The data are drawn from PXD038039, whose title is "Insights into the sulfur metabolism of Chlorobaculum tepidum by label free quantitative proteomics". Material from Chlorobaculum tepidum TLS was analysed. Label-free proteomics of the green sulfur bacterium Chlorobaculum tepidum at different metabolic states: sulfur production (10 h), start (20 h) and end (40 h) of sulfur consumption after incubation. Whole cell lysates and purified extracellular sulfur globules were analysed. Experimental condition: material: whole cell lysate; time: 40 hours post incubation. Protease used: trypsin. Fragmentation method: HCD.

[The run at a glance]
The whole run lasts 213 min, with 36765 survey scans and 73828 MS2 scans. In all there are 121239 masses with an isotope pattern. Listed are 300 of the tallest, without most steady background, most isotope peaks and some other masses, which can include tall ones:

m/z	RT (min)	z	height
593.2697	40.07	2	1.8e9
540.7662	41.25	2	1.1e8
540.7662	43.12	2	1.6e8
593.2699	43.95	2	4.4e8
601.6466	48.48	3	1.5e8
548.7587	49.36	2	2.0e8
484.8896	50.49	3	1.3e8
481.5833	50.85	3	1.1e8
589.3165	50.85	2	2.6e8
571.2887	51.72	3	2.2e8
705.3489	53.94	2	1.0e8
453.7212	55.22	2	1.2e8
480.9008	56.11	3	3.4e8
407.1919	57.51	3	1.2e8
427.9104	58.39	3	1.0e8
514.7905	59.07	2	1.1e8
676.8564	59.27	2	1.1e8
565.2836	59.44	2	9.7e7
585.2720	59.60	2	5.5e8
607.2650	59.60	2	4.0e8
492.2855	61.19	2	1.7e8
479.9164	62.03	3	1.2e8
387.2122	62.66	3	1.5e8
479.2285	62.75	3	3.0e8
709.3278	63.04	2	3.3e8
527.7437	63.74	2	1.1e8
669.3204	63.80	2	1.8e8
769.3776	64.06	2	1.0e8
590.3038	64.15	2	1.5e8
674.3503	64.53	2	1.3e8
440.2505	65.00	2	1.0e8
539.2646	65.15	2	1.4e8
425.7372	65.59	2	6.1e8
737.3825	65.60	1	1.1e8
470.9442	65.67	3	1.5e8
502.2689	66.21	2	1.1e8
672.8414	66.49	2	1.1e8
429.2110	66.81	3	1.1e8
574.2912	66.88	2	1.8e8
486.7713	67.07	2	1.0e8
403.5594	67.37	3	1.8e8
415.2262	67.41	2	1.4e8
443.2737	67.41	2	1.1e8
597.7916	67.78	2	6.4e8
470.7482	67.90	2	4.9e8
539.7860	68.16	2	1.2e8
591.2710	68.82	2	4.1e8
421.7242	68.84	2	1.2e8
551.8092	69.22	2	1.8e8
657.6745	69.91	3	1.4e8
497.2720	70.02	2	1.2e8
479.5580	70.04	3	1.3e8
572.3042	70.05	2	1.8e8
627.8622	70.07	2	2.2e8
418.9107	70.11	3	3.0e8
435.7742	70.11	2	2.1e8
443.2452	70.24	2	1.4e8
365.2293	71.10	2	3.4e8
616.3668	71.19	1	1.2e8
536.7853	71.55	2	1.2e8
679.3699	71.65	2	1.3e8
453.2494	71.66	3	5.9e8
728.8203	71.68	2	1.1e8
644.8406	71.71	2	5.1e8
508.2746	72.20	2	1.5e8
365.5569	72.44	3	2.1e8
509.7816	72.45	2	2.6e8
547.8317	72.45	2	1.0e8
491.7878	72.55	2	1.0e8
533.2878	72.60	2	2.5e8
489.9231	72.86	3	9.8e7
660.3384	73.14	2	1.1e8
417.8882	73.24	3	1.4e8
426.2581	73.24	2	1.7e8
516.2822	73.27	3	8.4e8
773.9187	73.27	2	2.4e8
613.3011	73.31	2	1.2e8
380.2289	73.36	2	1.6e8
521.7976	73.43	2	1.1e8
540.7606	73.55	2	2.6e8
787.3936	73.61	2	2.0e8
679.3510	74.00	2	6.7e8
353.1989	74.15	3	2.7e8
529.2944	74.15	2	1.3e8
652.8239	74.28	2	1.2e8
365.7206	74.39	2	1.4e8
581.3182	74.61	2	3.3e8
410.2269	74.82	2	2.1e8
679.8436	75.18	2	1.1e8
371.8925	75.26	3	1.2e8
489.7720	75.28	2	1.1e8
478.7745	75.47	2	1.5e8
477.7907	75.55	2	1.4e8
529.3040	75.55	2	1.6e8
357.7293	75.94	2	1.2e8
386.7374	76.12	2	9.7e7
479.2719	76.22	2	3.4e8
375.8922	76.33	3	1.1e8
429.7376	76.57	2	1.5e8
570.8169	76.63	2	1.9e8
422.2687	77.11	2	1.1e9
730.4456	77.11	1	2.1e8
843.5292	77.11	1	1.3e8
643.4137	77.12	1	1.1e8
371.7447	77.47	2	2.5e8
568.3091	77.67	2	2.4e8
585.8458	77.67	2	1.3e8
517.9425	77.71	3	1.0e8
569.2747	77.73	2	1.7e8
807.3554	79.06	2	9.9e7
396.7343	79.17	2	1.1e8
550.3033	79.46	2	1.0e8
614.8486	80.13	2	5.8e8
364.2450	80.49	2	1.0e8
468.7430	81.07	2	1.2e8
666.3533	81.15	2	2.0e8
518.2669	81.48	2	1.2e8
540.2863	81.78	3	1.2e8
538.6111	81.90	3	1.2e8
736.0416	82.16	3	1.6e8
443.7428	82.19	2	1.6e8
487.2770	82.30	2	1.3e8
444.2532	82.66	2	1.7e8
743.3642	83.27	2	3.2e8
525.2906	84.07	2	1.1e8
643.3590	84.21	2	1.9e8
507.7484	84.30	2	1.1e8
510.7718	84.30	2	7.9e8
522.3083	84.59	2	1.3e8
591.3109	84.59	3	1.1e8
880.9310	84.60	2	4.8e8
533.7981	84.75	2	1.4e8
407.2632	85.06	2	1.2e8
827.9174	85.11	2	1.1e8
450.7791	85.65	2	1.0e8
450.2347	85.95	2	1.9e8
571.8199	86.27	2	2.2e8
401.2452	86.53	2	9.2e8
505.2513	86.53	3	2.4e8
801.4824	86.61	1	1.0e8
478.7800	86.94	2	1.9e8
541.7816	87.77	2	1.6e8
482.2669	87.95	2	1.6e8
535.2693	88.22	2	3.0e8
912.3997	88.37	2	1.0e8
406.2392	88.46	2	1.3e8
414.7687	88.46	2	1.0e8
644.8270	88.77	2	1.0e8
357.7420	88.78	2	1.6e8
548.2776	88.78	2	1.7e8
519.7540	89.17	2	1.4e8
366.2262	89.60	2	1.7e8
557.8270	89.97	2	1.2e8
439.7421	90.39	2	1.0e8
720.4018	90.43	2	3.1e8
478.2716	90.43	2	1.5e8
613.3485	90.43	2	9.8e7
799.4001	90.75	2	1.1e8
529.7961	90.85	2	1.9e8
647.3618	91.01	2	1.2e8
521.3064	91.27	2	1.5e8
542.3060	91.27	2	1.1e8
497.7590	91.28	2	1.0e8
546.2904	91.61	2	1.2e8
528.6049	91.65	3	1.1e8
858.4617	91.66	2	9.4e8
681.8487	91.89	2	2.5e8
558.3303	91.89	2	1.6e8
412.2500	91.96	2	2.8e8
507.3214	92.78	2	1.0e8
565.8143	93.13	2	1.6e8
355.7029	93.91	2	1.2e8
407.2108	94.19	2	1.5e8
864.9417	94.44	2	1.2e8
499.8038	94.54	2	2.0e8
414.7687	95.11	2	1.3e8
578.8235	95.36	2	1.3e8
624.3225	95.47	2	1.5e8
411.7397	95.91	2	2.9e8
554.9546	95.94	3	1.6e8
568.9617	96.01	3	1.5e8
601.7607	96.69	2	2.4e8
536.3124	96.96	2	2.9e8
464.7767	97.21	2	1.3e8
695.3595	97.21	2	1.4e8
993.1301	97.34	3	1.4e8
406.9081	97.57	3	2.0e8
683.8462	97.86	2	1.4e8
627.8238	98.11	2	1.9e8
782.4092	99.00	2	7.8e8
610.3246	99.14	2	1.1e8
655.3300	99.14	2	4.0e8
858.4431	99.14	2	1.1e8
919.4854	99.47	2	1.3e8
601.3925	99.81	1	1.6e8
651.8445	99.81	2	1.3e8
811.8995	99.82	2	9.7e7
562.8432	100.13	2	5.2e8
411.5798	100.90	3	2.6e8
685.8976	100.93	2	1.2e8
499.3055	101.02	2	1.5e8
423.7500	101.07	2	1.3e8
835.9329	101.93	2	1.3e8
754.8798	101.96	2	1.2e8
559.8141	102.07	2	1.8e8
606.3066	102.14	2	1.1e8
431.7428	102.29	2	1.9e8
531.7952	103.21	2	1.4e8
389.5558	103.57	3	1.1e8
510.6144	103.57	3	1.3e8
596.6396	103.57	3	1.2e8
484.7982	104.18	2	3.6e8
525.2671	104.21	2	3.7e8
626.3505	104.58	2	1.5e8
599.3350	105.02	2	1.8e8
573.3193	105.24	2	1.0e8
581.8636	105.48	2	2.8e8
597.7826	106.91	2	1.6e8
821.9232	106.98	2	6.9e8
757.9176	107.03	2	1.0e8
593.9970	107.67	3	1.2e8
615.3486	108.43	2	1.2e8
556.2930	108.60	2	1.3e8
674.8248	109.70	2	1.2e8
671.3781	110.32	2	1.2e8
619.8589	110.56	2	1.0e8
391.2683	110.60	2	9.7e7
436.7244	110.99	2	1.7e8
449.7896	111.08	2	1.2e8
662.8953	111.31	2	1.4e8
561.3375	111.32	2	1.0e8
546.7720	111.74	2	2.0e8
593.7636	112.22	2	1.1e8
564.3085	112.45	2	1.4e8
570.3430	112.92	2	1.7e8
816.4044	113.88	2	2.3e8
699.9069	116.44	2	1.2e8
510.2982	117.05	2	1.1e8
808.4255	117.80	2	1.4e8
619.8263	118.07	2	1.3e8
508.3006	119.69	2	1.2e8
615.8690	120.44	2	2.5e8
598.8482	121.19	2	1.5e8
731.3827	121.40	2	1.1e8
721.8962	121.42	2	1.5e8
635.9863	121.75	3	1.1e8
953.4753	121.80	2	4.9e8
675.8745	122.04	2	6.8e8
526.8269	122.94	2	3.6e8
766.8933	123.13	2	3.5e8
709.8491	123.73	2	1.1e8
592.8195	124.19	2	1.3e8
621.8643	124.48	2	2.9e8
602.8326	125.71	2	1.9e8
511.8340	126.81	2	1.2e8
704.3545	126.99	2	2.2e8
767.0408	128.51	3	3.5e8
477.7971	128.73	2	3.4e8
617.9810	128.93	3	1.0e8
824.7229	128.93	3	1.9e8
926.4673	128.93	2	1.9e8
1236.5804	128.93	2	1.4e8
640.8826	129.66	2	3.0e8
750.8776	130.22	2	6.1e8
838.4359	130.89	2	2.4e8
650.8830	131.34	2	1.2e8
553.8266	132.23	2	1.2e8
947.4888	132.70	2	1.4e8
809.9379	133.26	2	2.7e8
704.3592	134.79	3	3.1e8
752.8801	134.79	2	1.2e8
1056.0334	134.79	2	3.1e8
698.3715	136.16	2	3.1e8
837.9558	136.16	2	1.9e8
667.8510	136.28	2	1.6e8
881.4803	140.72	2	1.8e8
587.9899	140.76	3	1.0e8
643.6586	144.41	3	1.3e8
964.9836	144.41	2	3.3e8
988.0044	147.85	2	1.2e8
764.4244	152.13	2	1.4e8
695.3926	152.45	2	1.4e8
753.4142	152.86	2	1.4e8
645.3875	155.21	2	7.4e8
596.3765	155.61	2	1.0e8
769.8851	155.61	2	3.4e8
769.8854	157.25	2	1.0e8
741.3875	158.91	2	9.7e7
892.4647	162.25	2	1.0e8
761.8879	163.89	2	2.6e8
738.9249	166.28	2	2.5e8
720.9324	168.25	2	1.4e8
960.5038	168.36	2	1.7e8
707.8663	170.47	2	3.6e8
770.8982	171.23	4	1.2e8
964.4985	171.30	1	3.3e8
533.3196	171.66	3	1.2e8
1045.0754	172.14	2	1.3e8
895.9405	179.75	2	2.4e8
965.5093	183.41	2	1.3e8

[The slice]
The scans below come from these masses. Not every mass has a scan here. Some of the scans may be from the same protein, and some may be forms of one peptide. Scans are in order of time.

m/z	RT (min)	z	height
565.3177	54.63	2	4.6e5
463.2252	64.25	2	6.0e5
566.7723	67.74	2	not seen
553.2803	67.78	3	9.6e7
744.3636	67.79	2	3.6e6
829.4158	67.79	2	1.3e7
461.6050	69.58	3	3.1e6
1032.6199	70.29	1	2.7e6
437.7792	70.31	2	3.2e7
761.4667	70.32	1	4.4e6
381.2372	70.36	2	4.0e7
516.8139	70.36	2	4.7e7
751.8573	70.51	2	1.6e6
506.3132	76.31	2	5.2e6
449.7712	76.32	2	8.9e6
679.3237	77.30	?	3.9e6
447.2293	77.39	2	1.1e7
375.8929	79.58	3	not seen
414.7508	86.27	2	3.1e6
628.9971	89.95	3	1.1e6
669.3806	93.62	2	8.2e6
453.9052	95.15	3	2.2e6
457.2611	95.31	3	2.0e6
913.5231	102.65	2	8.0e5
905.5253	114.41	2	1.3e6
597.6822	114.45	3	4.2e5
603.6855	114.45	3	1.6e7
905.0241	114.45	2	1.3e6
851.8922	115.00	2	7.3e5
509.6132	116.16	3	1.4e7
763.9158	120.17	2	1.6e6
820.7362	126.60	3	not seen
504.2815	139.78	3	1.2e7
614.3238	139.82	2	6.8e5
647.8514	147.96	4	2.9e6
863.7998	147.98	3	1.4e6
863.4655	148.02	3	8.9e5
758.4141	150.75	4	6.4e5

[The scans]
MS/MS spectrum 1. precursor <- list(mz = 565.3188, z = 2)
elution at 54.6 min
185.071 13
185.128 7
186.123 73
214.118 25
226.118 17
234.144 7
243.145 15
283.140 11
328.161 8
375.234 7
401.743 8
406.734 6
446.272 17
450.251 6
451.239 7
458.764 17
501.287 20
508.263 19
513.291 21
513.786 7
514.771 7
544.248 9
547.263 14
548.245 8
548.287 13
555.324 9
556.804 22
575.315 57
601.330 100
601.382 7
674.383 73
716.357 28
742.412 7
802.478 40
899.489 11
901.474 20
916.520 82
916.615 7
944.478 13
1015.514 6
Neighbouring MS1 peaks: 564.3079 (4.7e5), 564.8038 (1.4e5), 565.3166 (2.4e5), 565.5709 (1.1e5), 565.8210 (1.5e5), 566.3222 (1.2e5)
Putative IDs: {"NVNKVETAVR": "99%"}
Labelled peaks:
916.520	y8+
674.383	y6+
186.123	a2+
575.315	y5+
802.478	y7+
214.118	b2+
556.804	parent-NH3++
446.272	y4+
458.764	y8++
243.145	internal NK
899.489	y8-NH3+
555.324	b5+
328.161	b3+
401.743	y7++
450.251	y8-NH3++

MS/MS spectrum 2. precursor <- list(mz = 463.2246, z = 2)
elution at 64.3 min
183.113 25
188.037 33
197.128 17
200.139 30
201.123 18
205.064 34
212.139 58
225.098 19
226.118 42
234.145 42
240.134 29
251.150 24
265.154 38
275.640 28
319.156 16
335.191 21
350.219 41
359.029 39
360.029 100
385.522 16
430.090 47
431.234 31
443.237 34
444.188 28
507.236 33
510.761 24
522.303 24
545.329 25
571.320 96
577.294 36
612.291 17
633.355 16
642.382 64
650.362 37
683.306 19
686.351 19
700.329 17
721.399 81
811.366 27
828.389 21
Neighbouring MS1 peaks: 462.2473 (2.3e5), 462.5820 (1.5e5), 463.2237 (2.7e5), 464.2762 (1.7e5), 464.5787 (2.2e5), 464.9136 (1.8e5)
Putative IDs: {"PQW(diox)FTSK": "90%"}
Labelled peaks:
226.118	b2+
234.145	y2+
444.188	b3+
811.366	y6-NH3+
828.389	y6+
335.191	y3+
683.306	y5-NH3+
700.329	y5+

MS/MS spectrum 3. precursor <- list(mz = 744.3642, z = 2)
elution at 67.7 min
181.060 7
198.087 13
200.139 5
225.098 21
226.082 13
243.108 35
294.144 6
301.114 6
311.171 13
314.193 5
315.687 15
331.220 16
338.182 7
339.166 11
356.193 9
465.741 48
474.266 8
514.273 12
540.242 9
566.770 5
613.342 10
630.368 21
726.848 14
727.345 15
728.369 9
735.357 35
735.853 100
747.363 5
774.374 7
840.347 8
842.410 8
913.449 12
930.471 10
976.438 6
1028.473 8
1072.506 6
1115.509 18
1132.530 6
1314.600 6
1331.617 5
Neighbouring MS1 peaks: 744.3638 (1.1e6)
Putative IDs: {"QNISDANDVAERR": "99%"}
Labelled peaks:
735.853	parent-NH3++
465.741	y8++
243.108	b2+
735.357	parent-H2O++
630.368	y5+
225.098	b2-H2O+
1115.509	y10-NH3+
331.220	y2+
226.082	b2-NH3+
913.449	y8-NH3+
514.273	y4-NH3+
339.166	b3-NH3+
930.471	y8+
613.342	y5-NH3+
356.193	b3+
540.242	b5-H2O+
728.369	y6-NH3+
1028.473	b10+
842.410	y7-NH3+
840.347	b8-H2O+
338.182	b3-H2O+
1132.530	y10+
301.114	internal DAN
566.770	y10++
314.193	y2-NH3+

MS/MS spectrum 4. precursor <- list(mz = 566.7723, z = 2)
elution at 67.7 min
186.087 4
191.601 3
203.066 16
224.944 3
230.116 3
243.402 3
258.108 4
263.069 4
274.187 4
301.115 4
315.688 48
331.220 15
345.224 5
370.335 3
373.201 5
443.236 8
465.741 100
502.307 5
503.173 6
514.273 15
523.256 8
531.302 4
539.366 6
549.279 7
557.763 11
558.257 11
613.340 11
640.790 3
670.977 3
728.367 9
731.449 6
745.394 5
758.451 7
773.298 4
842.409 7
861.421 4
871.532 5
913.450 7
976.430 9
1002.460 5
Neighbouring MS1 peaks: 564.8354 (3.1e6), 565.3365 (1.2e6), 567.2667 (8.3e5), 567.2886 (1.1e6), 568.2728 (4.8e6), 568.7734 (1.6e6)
Putative IDs: {"SDANDVAERR": "99%"}
Labelled peaks:
465.741	y8++
315.688	y5++
203.066	b2+
514.273	y4-NH3+
331.220	y2+
613.340	y5-NH3+
557.763	parent-H2O++
558.257	parent-NH3++
728.367	y6-NH3+
523.256	y9++
443.236	y3-NH3+
842.409	y7-NH3+
913.450	y8-NH3+
503.173	b5+
373.201	y6++
745.394	y6+
531.302	y4+
301.115	internal DAN
186.087	internal AN

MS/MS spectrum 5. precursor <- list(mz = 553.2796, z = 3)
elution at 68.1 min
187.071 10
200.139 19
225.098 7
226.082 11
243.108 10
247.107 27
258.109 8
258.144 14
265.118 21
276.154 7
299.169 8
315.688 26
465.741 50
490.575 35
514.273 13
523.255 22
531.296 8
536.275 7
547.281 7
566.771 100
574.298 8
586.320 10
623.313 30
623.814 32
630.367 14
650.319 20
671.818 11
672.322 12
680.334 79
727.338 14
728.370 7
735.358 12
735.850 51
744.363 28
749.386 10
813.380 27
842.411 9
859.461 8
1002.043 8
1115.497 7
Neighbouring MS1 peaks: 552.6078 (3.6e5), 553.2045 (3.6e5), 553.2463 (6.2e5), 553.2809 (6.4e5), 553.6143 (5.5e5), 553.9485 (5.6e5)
Against scan 3, this peptide measures about 170.10 Da heavier. The two peak together, so the shorter may have broken off the longer in the ion source. Recurring here: scan 3's y5+, y8++ and y10++.
Putative IDs: {"GLQNISDANDVAERR": "99%"}
Labelled peaks:
566.771	y10++
680.334	y12++
735.850	y13-NH3++
465.741	y8++
623.814	y11++ isotope
623.313	y11++
744.363	y13++
315.688	y5++
523.255	y9++
630.367	y5+
514.273	y4-NH3+
672.322	y12-NH3++ isotope
735.358	y13-H2O++
671.818	y12-NH3++
243.108	internal QN
187.071	internal DA
842.411	y7-NH3+
299.169	b3+
531.296	y4+
547.281	parent-H2O+++
1115.497	y10-NH3+

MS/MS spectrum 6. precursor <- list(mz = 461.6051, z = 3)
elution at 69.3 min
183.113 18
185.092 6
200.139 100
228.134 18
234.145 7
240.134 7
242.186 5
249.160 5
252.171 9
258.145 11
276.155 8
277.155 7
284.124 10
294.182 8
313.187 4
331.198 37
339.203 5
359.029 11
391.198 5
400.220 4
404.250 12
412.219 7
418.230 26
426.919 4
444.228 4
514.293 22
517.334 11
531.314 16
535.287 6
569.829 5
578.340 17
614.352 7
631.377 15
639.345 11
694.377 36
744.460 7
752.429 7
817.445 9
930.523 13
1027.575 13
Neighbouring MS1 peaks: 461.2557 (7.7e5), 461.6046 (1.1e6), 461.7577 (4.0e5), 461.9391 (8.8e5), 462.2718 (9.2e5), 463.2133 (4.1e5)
Putative IDs: {"NIKPGELNLKEK": "99%"}
Labelled peaks:
200.139	a2+
514.293	y9++
228.134	b2+
578.340	y10++
631.377	y5+
930.523	y8+
1027.575	y9+
404.250	y3+
639.345	b6+
258.145	y2-H2O+
517.334	y4+
284.124	internal PGE
276.155	y2+
614.352	y5-NH3+
412.219	internal KPGE
752.429	b7+
744.460	y6+
569.829	y10-NH3++
339.203	b3-NH3+
242.186	internal IK
Looks chimeric with: NLYLSPSK/2 at m/z 461.26, with y2+ 234.145, y3+ 331.198, b3+ 391.198, y4+ 418.230, y5+ 531.314, y6+ 694.377

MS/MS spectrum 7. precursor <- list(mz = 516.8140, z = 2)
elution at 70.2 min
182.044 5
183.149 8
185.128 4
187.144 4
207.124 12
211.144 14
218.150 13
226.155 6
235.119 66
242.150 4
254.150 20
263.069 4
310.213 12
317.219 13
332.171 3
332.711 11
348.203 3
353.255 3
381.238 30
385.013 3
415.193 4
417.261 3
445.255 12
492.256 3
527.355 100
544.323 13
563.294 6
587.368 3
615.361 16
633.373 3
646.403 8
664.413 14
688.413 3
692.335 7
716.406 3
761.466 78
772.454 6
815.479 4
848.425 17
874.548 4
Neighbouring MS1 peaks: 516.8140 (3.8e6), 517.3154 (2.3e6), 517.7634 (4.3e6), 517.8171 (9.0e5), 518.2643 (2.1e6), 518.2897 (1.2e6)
Putative IDs: {"GTIPHPIVAK": "99%"}
Labelled peaks:
527.355	y5+
761.466	y7+
235.119	internal PH
381.238	y7++
254.150	b3-H2O+
615.361	internal PHPIVA
664.413	y6+
211.144	internal IP
218.150	y2+
317.219	y3+
544.323	internal PHPIV
310.213	internal PIV
445.255	internal IPHP
207.124	internal PH-CO
332.711	y6++
183.149	internal IP-CO
874.548	y8+
815.479	b8+
332.171	internal PHP
688.413	a7+
716.406	b7+
348.203	internal IPH

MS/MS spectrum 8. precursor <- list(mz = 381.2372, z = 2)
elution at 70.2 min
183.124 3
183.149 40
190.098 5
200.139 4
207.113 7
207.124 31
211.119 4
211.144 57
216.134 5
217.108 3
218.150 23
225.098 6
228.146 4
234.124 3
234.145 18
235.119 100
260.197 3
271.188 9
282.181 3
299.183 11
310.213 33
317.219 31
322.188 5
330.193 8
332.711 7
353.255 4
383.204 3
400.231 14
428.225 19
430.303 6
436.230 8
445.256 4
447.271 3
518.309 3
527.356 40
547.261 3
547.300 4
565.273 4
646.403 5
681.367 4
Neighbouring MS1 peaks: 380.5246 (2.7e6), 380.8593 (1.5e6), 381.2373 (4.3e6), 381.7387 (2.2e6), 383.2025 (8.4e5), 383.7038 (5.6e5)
Compared with scan 7, this peptide measures about 271.15 Da lighter. The two peak together, so the shorter may have broken off the longer in the ion source. Shared peaks include scan 7's y2+, y3+, y5+ and y6++. Moved by the same mass: scan 7's b7+ to 445.256 (b4+ here).
Putative IDs: {"PHPIVAK": "99%"}
Labelled peaks:
235.119	b2+
211.144	internal PI
527.356	y5+
183.149	internal PI-CO
310.213	internal PIV
207.124	a2+
317.219	y3+
218.150	y2+
299.183	b6-H2O++
332.711	y6++
430.303	y4+
445.256	b4+
200.139	y2-H2O+
217.108	b2-H2O+
447.271	internal HPIV

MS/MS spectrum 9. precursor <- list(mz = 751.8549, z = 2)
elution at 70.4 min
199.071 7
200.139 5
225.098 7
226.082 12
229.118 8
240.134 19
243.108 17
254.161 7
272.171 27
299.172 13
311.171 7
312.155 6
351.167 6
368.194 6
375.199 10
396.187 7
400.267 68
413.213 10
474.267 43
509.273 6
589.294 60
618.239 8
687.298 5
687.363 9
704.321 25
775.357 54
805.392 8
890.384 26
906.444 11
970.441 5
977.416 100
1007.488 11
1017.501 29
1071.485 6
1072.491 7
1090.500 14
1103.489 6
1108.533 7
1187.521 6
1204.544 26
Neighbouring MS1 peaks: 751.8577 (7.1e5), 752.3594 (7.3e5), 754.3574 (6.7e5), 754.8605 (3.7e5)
Putative IDs: {"GLQNISDAN(deam)DVAER": "99%"}
Labelled peaks:
977.416	y9+
589.294	y5+
775.357	y7+
474.267	y4+
1204.544	y11+
890.384	y8+
704.321	y6+
243.108	internal QN
1090.500	y10+
299.172	b3+
413.213	b4+
375.199	y3+
1072.491	y10-H2O+
396.187	b4-NH3+
1187.521	y11-NH3+
509.273	b5-NH3+
687.298	y6-NH3+

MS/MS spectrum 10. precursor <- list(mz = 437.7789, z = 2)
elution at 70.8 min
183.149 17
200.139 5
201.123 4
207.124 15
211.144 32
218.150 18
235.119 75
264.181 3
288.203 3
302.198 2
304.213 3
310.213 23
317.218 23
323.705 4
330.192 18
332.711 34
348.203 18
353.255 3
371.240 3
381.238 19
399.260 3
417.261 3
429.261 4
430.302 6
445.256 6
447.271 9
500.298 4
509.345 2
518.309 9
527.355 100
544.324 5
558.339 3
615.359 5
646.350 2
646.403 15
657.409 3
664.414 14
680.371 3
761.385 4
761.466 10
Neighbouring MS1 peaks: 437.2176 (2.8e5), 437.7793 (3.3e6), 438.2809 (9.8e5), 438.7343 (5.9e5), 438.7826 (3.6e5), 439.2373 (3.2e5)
Relative to scan 8, the neutral mass is about 113.08 Da heavier. The peaks in common include scan 8's y2+, y3+, y4+, y5+ and y6++. Moved by the same mass: scan 8's b2+ to 348.203 (b3+ here), b4+ to 558.339 (b5+ here).
Putative IDs: {"IPHPIVAK": "99%"}
Labelled peaks:
527.355	y5+
235.119	internal PH
332.711	y6++
211.144	b2+
310.213	internal PIV
317.218	y3+
381.238	y7++
330.192	b3-H2O+
218.150	y2+
348.203	b3+
183.149	a2+
207.124	internal PH-CO
664.414	y6+
761.466	y7+
447.271	internal HPIV
430.302	y4+
445.256	b4+
544.324	internal PHPIV
615.359	internal PHPIVA
200.139	y2-H2O+
429.261	parent-NH3++
201.123	y2-NH3+
657.409	b6+
417.261	a4+
264.181	y5++
558.339	b5+

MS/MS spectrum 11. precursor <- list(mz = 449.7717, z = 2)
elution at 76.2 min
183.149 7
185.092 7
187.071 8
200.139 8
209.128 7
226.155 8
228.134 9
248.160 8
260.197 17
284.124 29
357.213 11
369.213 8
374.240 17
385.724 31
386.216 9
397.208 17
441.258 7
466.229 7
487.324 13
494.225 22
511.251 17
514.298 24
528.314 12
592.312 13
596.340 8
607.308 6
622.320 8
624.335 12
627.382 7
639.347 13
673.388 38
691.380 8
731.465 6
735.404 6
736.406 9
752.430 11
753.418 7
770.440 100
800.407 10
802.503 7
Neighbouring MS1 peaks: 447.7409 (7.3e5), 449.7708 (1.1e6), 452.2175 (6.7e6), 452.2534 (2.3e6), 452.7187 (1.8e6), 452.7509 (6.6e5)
Putative IDs: {"KPGELNLK": "99%"}
Labelled peaks:
770.440	y7+
673.388	y6+
385.724	y7++
284.124	internal PGE
374.240	y3+
260.197	y2+
397.208	internal PGEL
511.251	internal PGELN
487.324	y4+
639.347	b6+
624.335	internal PGELNL
357.213	y3-NH3+
752.430	b7+
228.134	internal LN
622.320	b6-NH3+
187.071	internal GE
200.139	internal LN-CO
226.155	b2+
753.418	y7-NH3+
441.258	parent-NH3++
209.128	b2-NH3+
735.404	b7-NH3+

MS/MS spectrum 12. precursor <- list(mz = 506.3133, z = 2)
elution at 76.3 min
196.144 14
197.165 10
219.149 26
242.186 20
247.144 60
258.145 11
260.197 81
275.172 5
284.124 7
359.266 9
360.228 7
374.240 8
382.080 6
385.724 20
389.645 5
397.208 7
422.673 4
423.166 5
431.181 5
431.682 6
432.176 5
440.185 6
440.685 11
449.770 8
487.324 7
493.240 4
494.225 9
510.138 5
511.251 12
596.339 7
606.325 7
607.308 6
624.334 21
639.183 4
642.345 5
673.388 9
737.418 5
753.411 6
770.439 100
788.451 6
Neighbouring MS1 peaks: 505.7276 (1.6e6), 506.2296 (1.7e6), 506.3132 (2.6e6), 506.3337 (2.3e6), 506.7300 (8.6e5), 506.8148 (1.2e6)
Relative to scan 11, this peptide measures about 113.08 Da heavier. The two peak together, so the shorter may have broken off the longer in the ion source. Recurring here: that scan's y2+, y3+, y4+, y6+, y7+ and y7++.
Putative IDs: {"IKPGELNLK": "99%"}
Labelled peaks:
770.439	y7+
260.197	y2+
624.334	internal PGELNL
242.186	b2+
385.724	y7++
511.251	internal PGELN
673.388	y6+
374.240	y3+
449.770	y8++
397.208	internal PGEL
284.124	internal PGE
487.324	y4+
753.411	y7-NH3+

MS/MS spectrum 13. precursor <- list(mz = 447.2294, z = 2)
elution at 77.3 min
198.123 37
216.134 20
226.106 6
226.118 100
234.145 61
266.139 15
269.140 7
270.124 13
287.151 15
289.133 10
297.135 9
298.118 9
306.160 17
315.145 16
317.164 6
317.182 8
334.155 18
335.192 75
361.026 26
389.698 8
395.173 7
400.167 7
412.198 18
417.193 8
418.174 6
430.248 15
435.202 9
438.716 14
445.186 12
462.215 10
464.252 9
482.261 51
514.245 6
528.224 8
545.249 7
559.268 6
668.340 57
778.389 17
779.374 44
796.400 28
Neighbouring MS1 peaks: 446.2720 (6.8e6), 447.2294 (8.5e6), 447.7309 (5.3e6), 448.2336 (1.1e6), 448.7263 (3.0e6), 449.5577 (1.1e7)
Relative to scan 2, the neutral mass is about 31.99 Da lighter. The peaks in common include scan 2's b2+, y2+ and y3+. Moved by the same mass: that scan's b3+ to 412.198, y5+ to 668.340, y6+ to 796.400.
Putative IDs: {"PQWFTSK": "99%"}
Labelled peaks:
226.118	b2+
335.192	y3+
234.145	y2+
668.340	y5+
482.261	y4+
779.374	y6-NH3+
198.123	a2+
796.400	y6+
216.134	y2-H2O+
334.155	internal WF
412.198	b3+
306.160	internal WF-CO
778.389	y6-H2O+
315.145	internal QW
287.151	internal QW-CO
438.716	parent-NH3++
462.215	internal QWF
435.202	internal WFT
464.252	y4-H2O+
317.182	y3-H2O+
389.698	y6-H2O++
417.193	internal WFT-H2O
395.173	b3-NH3+
559.268	b4+

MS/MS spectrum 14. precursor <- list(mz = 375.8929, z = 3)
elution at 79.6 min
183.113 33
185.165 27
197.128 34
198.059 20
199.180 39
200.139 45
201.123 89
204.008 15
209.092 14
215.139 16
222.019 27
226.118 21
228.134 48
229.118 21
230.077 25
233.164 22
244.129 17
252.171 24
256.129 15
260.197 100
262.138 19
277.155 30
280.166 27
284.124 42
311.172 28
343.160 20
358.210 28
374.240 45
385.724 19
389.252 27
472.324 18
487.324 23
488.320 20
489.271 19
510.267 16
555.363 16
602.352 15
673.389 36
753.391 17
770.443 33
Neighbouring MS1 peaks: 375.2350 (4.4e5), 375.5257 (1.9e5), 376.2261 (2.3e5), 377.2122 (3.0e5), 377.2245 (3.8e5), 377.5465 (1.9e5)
Compared with scan 12, the neutral mass is about 114.04 Da heavier. Shared peaks include scan 12's y2+, y3+, y4+, y6+, y7+ and y7++.
Putative IDs: {"NIKPGELNLK": "99%"}
Labelled peaks:
260.197	y2+
228.134	b2+
374.240	y3+
200.139	a2+
284.124	internal PGE
673.389	y6+
770.443	y7+
311.172	b6-H2O++
487.324	y4+
385.724	y7++

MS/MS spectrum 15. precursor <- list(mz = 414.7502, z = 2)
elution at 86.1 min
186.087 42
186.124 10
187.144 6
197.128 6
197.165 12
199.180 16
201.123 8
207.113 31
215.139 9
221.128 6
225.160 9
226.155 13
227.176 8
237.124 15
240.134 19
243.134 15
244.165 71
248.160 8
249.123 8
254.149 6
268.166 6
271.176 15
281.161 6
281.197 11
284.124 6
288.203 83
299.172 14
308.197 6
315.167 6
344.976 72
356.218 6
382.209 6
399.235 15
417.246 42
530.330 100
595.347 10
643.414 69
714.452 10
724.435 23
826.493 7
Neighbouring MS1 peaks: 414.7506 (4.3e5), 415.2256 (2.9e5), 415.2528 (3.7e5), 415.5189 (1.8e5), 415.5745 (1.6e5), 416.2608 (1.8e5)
Putative IDs: {"NAIIEIR": "99%"}
Labelled peaks:
530.330	y4+
288.203	y2+
643.414	y5+
417.246	y3+
186.087	b2+
199.180	internal II-CO
271.176	a3+
399.235	y3-H2O+
243.134	internal IE
299.172	b3+
714.452	y6+
215.139	internal IE-CO
227.176	internal II
281.161	b3-H2O+
356.218	internal IIE

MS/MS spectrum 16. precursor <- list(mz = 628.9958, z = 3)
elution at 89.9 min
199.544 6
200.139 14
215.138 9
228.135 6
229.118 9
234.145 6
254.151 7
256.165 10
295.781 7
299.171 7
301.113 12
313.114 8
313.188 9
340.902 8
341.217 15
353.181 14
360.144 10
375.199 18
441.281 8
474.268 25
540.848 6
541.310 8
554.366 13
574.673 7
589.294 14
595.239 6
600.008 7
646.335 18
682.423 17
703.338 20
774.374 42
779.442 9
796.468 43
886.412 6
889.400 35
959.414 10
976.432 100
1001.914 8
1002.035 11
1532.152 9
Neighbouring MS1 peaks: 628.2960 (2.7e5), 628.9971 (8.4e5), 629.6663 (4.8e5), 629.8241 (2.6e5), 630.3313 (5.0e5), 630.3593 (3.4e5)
Against scan 9, the neutral mass is about 382.27 Da heavier. Recurring here: that scan's y3+, y4+ and y5+.
Putative IDs: {"AAIKGLQNISDANDVAER": "99%"}
Labelled peaks:
976.432	y9+
796.468	b8+
774.374	y7+
889.400	y8+
474.268	y4+
703.338	y6+
375.199	y3+
682.423	b7+
589.294	y5+
200.139	internal NI-CO
554.366	b6+
301.113	internal DAN
256.165	b3+
959.414	y9-NH3+
779.442	b8-NH3+
441.281	b5+
299.171	internal GLQ
228.135	internal NI

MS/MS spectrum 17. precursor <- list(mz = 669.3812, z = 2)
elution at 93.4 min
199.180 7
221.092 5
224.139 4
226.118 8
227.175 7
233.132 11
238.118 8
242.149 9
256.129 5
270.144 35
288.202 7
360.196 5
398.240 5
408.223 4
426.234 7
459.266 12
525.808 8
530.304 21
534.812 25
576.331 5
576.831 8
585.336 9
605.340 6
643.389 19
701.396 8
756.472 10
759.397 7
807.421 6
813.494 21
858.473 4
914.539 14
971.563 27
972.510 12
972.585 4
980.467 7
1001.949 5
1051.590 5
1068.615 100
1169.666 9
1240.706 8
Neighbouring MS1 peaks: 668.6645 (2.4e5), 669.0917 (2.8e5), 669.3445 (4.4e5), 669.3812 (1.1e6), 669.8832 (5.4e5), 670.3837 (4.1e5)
Putative IDs: {"PATPGTGLIAGGAVR": "99%"}
Labelled peaks:
1068.615	y12+
270.144	b3+
971.563	y11+
534.812	y12++
813.494	y9+
530.304	y6+
643.389	y7+
914.539	y10+
459.266	y5+
756.472	y8+
242.149	a3+
585.336	y13++
1169.666	y13+
525.808	y12-H2O++
1240.706	y14+
238.118	internal TPG-H2O
576.831	y13-H2O++ isotope
227.175	internal LI
199.180	internal LI-CO
426.234	internal PGTGL
576.331	y13-H2O++
1051.590	y12-NH3+
256.129	internal TPG

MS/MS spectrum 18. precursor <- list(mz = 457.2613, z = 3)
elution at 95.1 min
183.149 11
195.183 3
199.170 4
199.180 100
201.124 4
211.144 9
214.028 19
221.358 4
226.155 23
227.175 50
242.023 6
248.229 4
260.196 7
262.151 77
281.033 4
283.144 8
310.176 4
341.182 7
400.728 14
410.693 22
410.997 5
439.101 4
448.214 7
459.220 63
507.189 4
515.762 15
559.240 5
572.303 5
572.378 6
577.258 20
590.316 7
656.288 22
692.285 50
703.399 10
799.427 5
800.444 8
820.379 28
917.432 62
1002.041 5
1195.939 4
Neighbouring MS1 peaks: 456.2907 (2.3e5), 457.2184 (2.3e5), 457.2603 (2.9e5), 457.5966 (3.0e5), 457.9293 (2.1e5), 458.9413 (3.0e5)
Putative IDs: {"ILLLPKDEADSR": "99%"}
Labelled peaks:
199.180	a2+
262.151	y2+
459.220	y8++
917.432	y8+
227.175	b2+
692.285	y6+
820.379	y7+
226.155	internal PK
410.693	y7++
656.288	internal PKDEAD
577.258	y5+
515.762	y9++
183.149	internal LP-CO
211.144	internal LP
341.182	internal PKD
448.214	y4+
572.303	y10++

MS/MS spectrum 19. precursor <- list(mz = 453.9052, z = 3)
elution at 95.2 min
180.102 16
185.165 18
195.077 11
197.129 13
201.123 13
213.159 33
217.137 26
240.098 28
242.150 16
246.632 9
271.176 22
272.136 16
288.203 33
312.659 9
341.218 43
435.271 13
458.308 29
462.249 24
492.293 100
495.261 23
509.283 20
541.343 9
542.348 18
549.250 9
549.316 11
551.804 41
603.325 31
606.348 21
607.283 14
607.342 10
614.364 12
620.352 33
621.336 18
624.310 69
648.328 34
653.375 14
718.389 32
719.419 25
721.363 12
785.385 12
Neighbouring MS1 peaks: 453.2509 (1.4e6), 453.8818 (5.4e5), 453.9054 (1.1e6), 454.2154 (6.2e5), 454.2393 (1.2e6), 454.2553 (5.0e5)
Putative IDs: {"EQLRDPEGFLR": "99%"}
Labelled peaks:
492.293	y4+
624.310	b5-H2O+
551.804	y9++
288.203	y2+
718.389	y6+
603.325	y5-H2O+
240.098	b2-H2O+
495.261	y8++
271.176	y2-NH3+
509.283	b4-H2O+
621.336	y5+
242.150	internal QL
272.136	internal RD
435.271	y3+
721.363	b6-H2O+
312.659	b5-H2O++

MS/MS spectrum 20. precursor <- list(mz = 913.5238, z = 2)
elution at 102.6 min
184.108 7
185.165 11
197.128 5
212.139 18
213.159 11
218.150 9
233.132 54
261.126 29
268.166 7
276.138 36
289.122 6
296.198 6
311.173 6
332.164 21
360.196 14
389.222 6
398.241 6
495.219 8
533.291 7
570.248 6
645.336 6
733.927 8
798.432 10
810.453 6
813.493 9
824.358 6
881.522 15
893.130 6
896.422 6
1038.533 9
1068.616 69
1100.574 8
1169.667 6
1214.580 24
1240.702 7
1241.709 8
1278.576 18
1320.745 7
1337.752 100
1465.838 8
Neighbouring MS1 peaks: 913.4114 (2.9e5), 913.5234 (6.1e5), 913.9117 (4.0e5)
Putative IDs: {"VLM(ox)KPATPGTGLIAGGAVR selected as M+1": "90%"}
Labelled peaks:
1337.752	y15+
1068.616	y12+
233.132	internal LM(ox)-CO
276.138	internal M(ox)K
261.126	internal LM(ox)
360.196	b3+
185.165	a2+
213.159	b2+
798.432	y17-NH3++
813.493	y9+
1465.838	y16+
1241.709	y14+ isotope
1240.702	y14+
1169.667	y13+
389.222	internal LM(ox)K
398.241	internal KPAT
296.198	b3-CH4SO+

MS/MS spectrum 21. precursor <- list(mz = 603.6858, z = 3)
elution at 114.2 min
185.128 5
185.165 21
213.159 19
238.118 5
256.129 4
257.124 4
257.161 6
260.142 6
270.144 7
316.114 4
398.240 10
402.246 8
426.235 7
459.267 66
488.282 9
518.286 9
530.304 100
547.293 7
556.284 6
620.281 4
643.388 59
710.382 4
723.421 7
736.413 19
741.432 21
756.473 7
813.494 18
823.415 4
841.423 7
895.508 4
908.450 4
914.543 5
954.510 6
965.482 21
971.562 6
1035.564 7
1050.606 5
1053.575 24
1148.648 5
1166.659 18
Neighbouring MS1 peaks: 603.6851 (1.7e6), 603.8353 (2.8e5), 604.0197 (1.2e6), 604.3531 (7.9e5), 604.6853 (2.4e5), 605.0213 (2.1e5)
Against scan 17, the neutral mass is about 471.29 Da heavier. Recurring here: that scan's y5+, y6+, y7+, y8+, y9+, y10+ and y11+. Shifted by that mass: that scan's b3+ to 741.432 (b7+ here).
Putative IDs: {"VLMKPATPGTGLIAGGAVR": "99%"}
Labelled peaks:
530.304	y6+
459.267	y5+
643.388	y7+
1053.575	b11+
185.165	a2+
741.432	b7+
213.159	b2+
1166.659	b12+
813.494	y9+
398.240	internal KPAT
518.286	b11-H2O++
402.246	y4+
756.473	y8+
270.144	internal PAT
1035.564	b11-H2O+
723.421	b7-H2O+
426.235	internal PGTGL
260.142	internal MK
257.161	y2-NH3+
971.562	y11+
914.543	y10+
238.118	internal TPG-H2O
185.128	internal IA
1148.648	b12-H2O+
1050.606	y12-H2O+
257.124	internal AGGA
895.508	b9+
256.129	internal TPG

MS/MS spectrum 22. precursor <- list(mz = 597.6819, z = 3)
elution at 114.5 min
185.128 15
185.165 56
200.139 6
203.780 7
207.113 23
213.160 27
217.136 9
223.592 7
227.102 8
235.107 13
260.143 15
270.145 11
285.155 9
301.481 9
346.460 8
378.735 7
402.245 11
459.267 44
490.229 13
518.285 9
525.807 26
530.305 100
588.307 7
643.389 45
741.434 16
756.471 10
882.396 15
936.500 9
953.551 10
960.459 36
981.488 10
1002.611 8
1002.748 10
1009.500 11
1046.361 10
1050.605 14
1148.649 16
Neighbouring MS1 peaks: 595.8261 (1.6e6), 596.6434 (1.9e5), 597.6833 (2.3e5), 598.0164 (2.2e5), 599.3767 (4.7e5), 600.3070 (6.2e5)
Putative IDs: {"VLMKPATPGT(-h2o)GLIAGGAVR": "40%"}
Labelled peaks:
530.305	y6+
185.165	a2+
643.389	y7+
459.267	y5+
213.160	b2+
525.807	y12++
741.434	b7+
1148.649	b12+
185.128	internal IA
260.143	internal MK
1050.605	y12+
270.145	internal PAT
402.245	y4+
953.551	y11+
756.471	y8+
518.285	b11++
285.155	internal GGAV

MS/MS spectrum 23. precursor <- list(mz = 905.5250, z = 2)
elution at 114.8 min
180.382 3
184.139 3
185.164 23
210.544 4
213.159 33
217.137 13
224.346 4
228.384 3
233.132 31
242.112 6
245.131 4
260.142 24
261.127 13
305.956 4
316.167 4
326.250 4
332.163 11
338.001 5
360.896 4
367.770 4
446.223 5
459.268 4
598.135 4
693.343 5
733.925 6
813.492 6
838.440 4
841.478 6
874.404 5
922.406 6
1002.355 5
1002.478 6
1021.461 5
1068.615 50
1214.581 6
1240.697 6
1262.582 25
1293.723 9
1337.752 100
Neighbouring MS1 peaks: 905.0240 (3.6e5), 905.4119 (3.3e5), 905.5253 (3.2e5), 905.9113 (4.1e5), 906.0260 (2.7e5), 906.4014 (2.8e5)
Putative IDs: {"VLMKPATPGTGLIAGGAVR selected as M+1": "90%"}
Labelled peaks:
1337.752	y15+
1068.615	y12+
213.159	b2+
260.142	internal MK
185.164	a2+
217.137	internal LM-CO
1240.697	y14+
813.492	y9+
245.131	internal LM
459.268	y5+

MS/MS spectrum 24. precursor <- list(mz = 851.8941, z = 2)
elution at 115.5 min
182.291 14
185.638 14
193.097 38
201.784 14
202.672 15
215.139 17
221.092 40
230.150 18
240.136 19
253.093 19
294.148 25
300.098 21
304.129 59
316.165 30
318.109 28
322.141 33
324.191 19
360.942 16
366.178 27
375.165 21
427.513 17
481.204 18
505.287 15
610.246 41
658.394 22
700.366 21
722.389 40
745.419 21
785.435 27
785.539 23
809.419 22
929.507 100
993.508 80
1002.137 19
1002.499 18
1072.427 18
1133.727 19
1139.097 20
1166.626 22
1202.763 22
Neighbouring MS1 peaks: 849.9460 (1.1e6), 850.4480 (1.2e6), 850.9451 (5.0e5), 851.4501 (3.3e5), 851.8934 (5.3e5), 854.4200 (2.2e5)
Putative IDs: unidentified

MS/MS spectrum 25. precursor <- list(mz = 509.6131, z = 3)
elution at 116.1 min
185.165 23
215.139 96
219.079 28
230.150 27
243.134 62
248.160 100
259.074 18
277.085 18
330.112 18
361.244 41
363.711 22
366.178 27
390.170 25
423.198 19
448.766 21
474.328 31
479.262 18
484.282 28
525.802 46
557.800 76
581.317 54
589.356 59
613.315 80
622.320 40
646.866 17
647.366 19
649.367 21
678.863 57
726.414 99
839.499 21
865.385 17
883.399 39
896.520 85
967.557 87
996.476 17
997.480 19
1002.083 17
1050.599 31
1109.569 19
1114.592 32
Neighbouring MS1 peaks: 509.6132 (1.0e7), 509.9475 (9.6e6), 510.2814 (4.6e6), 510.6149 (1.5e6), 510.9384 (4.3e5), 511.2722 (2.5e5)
Putative IDs: {"AVLEM(ox)AGIHDILTK": "99%"}
Labelled peaks:
248.160	y2+
726.414	y6+
215.139	internal LT
967.557	y9+
896.520	y8+
613.315	y11-H2O++
557.800	y10++
243.134	internal LE
589.356	y5+
678.863	y12++
525.802	y10-CH4SO++
361.244	y3+
622.320	y11++
1114.592	y10+
1050.599	y10-CH4SO+
474.328	y4+
484.282	y9++
219.079	internal M(ox)A
366.178	internal IHD
230.150	y2-H2O+
390.170	internal LEM(ox)
363.711	y6++
839.499	y7+
448.766	y8++
423.198	internal GIHD
647.366	y12-CH4SO++ isotope
479.262	internal IHDI
259.074	internal EM(ox)-H2O
277.085	internal EM(ox)
646.866	y12-CH4SO++

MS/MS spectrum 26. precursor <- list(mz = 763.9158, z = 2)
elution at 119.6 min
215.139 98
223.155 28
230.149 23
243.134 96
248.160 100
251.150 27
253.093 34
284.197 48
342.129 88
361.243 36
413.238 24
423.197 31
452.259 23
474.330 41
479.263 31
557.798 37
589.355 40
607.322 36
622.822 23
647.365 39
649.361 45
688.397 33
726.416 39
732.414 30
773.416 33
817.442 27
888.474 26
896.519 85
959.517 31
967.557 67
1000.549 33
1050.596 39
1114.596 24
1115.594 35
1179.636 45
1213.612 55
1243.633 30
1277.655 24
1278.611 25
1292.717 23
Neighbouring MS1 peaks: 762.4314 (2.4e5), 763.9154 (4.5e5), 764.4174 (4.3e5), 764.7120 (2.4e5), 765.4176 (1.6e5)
The same neutral mass as scan 25, at another charge, but 3 min later. Recurring here: that scan's y3+, y4+, y5+, y6+, y8+, y9+, y10+ and y10++.
Putative IDs: {"AVLEM(ox)AGIHDILTK": "99%"}
Labelled peaks:
248.160	y2+
896.519	y8+
967.557	y9+
284.197	b3+
1179.636	y11-CH4SO+
474.330	y4+
589.355	y5+
726.416	y6+
1050.596	y10-CH4SO+
557.798	y10++
361.243	y3+
423.197	internal GIHD
479.263	internal IHDI
1243.633	y11+
1114.596	y10+
413.238	b4+
230.149	y2-H2O+
1292.717	y12-CH4SO+

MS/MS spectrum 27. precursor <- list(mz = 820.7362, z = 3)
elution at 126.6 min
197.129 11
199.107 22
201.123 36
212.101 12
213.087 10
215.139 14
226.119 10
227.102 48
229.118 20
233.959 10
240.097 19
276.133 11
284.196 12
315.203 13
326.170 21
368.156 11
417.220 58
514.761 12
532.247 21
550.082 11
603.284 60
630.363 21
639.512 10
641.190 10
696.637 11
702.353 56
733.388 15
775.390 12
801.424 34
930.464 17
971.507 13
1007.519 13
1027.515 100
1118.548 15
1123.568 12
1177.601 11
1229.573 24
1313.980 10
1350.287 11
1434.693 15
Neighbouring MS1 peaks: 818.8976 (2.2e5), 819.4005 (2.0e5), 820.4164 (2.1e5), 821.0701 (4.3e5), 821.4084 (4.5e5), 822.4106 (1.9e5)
Putative IDs: {"DKFQTIEQQLSDPEVVADQNR": "99%"}
Labelled peaks:
1027.515	y9+
603.284	y5+
417.220	y3+
702.353	y6+
227.102	b2-NH3+
201.123	internal LS
801.424	y7+
1229.573	y11+
532.247	y4+
326.170	internal PEV
229.118	internal EV
930.464	y8+
1118.548	b9+
733.388	b6+
215.139	internal TI
276.133	internal FQ
197.129	internal TI-H2O
213.087	internal DP
226.119	b2-H2O+

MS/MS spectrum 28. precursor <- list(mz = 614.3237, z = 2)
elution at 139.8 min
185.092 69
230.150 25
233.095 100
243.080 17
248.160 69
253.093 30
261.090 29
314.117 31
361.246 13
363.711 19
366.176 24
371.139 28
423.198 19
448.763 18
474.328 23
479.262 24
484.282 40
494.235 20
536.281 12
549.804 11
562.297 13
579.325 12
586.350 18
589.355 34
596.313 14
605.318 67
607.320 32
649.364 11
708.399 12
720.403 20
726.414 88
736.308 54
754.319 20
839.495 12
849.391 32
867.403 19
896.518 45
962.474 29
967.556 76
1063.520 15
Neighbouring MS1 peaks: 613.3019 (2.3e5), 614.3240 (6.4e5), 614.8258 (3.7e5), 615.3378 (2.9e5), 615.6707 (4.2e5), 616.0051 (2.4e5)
Relative to scan 26, this peptide measures about 299.18 Da lighter. The peaks in common include scan 26's y2+, y3+, y4+, y5+, y6+, y8+ and y9+.
Putative IDs: {"EMAGIHDILTK": "99%"}
Labelled peaks:
233.095	a2+
726.414	y6+
967.556	y9+
248.160	y2+
605.318	parent-H2O++
736.308	b7-H2O+
896.518	y8+
484.282	y9++
589.355	y5+
849.391	b8-H2O+
314.117	b3-H2O+
253.093	internal HD
962.474	b9-H2O+
261.090	b2+
371.139	b4-H2O+
230.150	y2-H2O+
479.262	internal IHDI
366.176	internal IHD
474.328	y4+
754.319	b7+
363.711	y6++
423.198	internal GIHD
867.403	b8+
448.763	y8++
243.080	b2-H2O+
1063.520	b10-H2O+
361.246	y3+
839.495	y7+
708.399	y6-H2O+
549.804	y10++

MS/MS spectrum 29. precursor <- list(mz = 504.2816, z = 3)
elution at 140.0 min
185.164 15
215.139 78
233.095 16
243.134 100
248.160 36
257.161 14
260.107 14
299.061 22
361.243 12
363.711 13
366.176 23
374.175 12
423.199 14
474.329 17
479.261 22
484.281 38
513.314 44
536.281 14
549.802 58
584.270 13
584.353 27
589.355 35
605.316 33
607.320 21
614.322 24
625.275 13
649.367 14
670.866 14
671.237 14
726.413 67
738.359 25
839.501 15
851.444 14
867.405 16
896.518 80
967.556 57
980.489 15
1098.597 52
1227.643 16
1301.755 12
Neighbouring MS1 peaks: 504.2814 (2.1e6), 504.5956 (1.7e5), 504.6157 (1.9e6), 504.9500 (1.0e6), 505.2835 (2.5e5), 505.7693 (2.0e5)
Against scan 26, the neutral mass is about 15.99 Da lighter. The peaks in common include scan 26's y2+, y3+, y4+, y5+, y6+, y8+ and y9+. Moved by the same mass, divided by the ion's charge: that scan's y10+ to 1098.597, y10++ to 549.802, y11+ to 1227.643.
Putative IDs: {"AVLEMAGIHDILTK": "99%"}
Labelled peaks:
243.134	internal LE
896.518	y8+
215.139	internal LT
726.413	y6+
549.802	y10++
967.556	y9+
1098.597	y10+
484.281	y9++
248.160	y2+
589.355	y5+
605.316	y11-H2O++
614.322	y11++
366.176	internal IHD
479.261	internal IHDI
474.329	y4+
1227.643	y11+
839.501	y7+
670.866	y12++
423.199	internal GIHD
260.107	internal MAG
363.711	y6++
374.175	internal LEM
361.243	y3+

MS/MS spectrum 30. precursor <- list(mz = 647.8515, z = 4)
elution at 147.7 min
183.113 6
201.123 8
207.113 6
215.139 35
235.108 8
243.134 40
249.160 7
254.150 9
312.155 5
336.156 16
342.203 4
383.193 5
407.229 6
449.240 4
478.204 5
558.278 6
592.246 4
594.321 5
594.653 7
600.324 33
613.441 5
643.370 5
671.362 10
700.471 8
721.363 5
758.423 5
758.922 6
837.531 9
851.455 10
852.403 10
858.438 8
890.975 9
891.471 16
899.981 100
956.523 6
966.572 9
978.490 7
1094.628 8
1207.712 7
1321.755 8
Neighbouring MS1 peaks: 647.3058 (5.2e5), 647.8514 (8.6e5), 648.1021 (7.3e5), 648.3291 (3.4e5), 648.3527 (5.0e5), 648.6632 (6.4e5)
Putative IDs: {"IEVTAYIPGEGHNLQEHSIVLIR": "99%"}
Labelled peaks:
899.981	y16++
243.134	b2+
215.139	a2+
600.324	y16+++
336.156	internal TAY
891.471	y16-NH3++
851.455	y15++
837.531	y7+
966.572	y8+
890.975	y16-H2O++
700.471	y6+
1094.628	y9+
1321.755	y11+
235.108	internal AY
201.123	internal VT
1207.712	y10+
956.523	y17++
758.922	y13++ isotope
207.113	internal AY-CO
183.113	internal VT-H2O
758.423	y13++
478.204	internal PGEGH
613.441	y5+
449.240	internal TAYI
342.203	b3+
592.246	internal PGEGHN

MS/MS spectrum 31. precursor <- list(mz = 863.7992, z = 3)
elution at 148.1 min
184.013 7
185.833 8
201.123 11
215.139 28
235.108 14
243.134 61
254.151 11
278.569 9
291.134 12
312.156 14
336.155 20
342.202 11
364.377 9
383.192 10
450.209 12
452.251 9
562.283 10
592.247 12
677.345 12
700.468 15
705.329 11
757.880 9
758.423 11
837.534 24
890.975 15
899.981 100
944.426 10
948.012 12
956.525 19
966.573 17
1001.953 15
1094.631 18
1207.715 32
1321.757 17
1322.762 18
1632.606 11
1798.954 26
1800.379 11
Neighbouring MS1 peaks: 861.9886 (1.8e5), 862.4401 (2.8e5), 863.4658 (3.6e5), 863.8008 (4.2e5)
Putative IDs: {"IEVTAYIPGEGHNLQEHSIVLIR selected as M+1": "99%"}
Labelled peaks:
899.981	y16++
243.134	b2+
1207.715	y10+
215.139	a2+
1798.954	y16+
837.534	y7+
336.155	internal TAY
956.525	y17++
1094.631	y9+
1322.762	y11+ isotope
966.573	y8+
1321.757	y11+
700.468	y6+
890.975	y16-H2O++
235.108	internal AY
677.345	b6+
592.247	internal PGEGHN
948.012	y17-NH3++
758.423	y13++
201.123	internal VT
342.202	b3+

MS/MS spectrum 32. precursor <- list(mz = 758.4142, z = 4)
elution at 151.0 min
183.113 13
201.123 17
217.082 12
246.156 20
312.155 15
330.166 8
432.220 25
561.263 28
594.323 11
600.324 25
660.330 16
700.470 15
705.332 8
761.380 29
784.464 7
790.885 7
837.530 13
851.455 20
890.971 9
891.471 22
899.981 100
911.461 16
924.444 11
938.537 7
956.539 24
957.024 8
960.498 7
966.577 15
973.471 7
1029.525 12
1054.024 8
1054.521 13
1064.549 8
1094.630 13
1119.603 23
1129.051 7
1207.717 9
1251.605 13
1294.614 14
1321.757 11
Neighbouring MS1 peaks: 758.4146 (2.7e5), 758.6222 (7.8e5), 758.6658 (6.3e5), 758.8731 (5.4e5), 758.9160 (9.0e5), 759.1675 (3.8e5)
Against scan 30, the neutral mass is about 442.25 Da heavier. The peaks in common include that scan's y7+, y8+, y9+, y10+, y11+, y15++, y16++ and y16+++.
Putative IDs: {"LSNKIEVTAYIPGEGHNLQEHSIVLIR": "90%"}
Labelled peaks:
899.981	y16++
600.324	y16+++
956.539	b9+
1119.603	b10+
891.471	y16-NH3++
851.455	y15++
201.123	b2+
700.470	y6+
966.577	y8+
1094.630	y9+
837.530	y7+
183.113	b2-H2O+
1321.757	y11+
1207.717	y10+
890.971	y16-H2O++
938.537	b9-H2O+
960.498	b18-NH3++
Looks chimeric with: ISELSDEEAHAIREIIGNEYTVEGEAR/4 at m/z 758.37, with y2+ 246.156, b3+ 330.166, y4+ 432.220, y5+ 561.263, y6+ 660.330, y7+ 761.380, y8+ 924.444

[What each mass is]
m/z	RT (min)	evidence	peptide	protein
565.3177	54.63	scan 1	NVNKVETAVR	prfA
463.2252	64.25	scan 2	PQW(diox)FTSK	uppS
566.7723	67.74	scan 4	SDANDVAERR	rpsE
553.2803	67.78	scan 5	GLQNISDANDVAERR	rpsE
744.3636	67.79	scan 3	QNISDANDVAERR	rpsE
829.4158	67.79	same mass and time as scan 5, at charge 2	GLQNISDANDVAERR	rpsE
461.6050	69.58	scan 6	NIKPGELNLKEK	rpsE
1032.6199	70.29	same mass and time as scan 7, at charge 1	GTIPHPIVAK	rpsE
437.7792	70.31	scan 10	IPHPIVAK	rpsE
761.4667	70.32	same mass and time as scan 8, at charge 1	PHPIVAK	rpsE
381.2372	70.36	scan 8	PHPIVAK	rpsE
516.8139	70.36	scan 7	GTIPHPIVAK	rpsE
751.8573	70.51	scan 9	GLQNISDAN(deam)DVAER	rpsE
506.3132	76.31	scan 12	IKPGELNLK	rpsE
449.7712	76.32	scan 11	KPGELNLK	rpsE
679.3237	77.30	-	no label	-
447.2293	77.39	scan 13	PQWFTSK	uppS
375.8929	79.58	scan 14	NIKPGELNLK	rpsE
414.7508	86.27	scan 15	NAIIEIR	prfA
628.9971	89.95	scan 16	AAIKGLQNISDANDVAER	rpsE
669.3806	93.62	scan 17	PATPGTGLIAGGAVR	rpsE
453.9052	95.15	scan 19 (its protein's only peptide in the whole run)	EQLRDPEGFLR	Membrane protein, putative (Q8KAZ4) (rests on one peptide)
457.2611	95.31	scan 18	ILLLPKDEADSR	prfA
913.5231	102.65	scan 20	VLM(ox)KPATPGTGLIAGGAVR selected as M+1	rpsE
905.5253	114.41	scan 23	VLMKPATPGTGLIAGGAVR selected as M+1	rpsE
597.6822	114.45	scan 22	VLMKPATPGT(-h2o)GLIAGGAVR (only a guess)	rpsE, if the peptide is right
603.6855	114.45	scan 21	VLMKPATPGTGLIAGGAVR	rpsE
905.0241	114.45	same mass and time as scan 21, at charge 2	VLMKPATPGTGLIAGGAVR	rpsE
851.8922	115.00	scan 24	no label	-
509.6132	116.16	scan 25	AVLEM(ox)AGIHDILTK	rpsE
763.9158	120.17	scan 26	AVLEM(ox)AGIHDILTK	rpsE
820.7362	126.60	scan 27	DKFQTIEQQLSDPEVVADQNR	prfA
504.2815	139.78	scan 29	AVLEMAGIHDILTK	rpsE
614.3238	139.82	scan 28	EMAGIHDILTK	rpsE
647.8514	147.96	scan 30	IEVTAYIPGEGHNLQEHSIVLIR	rpsL
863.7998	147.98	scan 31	IEVTAYIPGEGHNLQEHSIVLIR selected as M+1	rpsL
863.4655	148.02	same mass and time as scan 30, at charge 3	IEVTAYIPGEGHNLQEHSIVLIR	rpsL
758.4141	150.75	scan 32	LSNKIEVTAYIPGEGHNLQEHSIVLIR	rpsL

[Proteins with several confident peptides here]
- Scans 1, 15, 18 and 27: 4 peptides of Peptide chain release factor 1 (prfA, Q8KG45). These scans cover residues 10-30, 97-115 and 235-244 of its 357 residues.
- Scans 3, 4, 5, 6, 7, 8, 9, 10, 11, 12, 14, 16, 17, 20, 21, 23, 25, 26, 28 and 29: 16 peptides of Small ribosomal subunit protein uS5 (rpsE, Q8KAI8). These scans cover residues 8-19, 84-93, 99-131 and 144-162 of its 172 residues. Scan 22 may belong here too.
- Scans 30, 31 and 32: 2 peptides of Small ribosomal subunit protein uS12 (rpsL, Q8KAG8). These scans cover residues 57-83 of its 132 residues.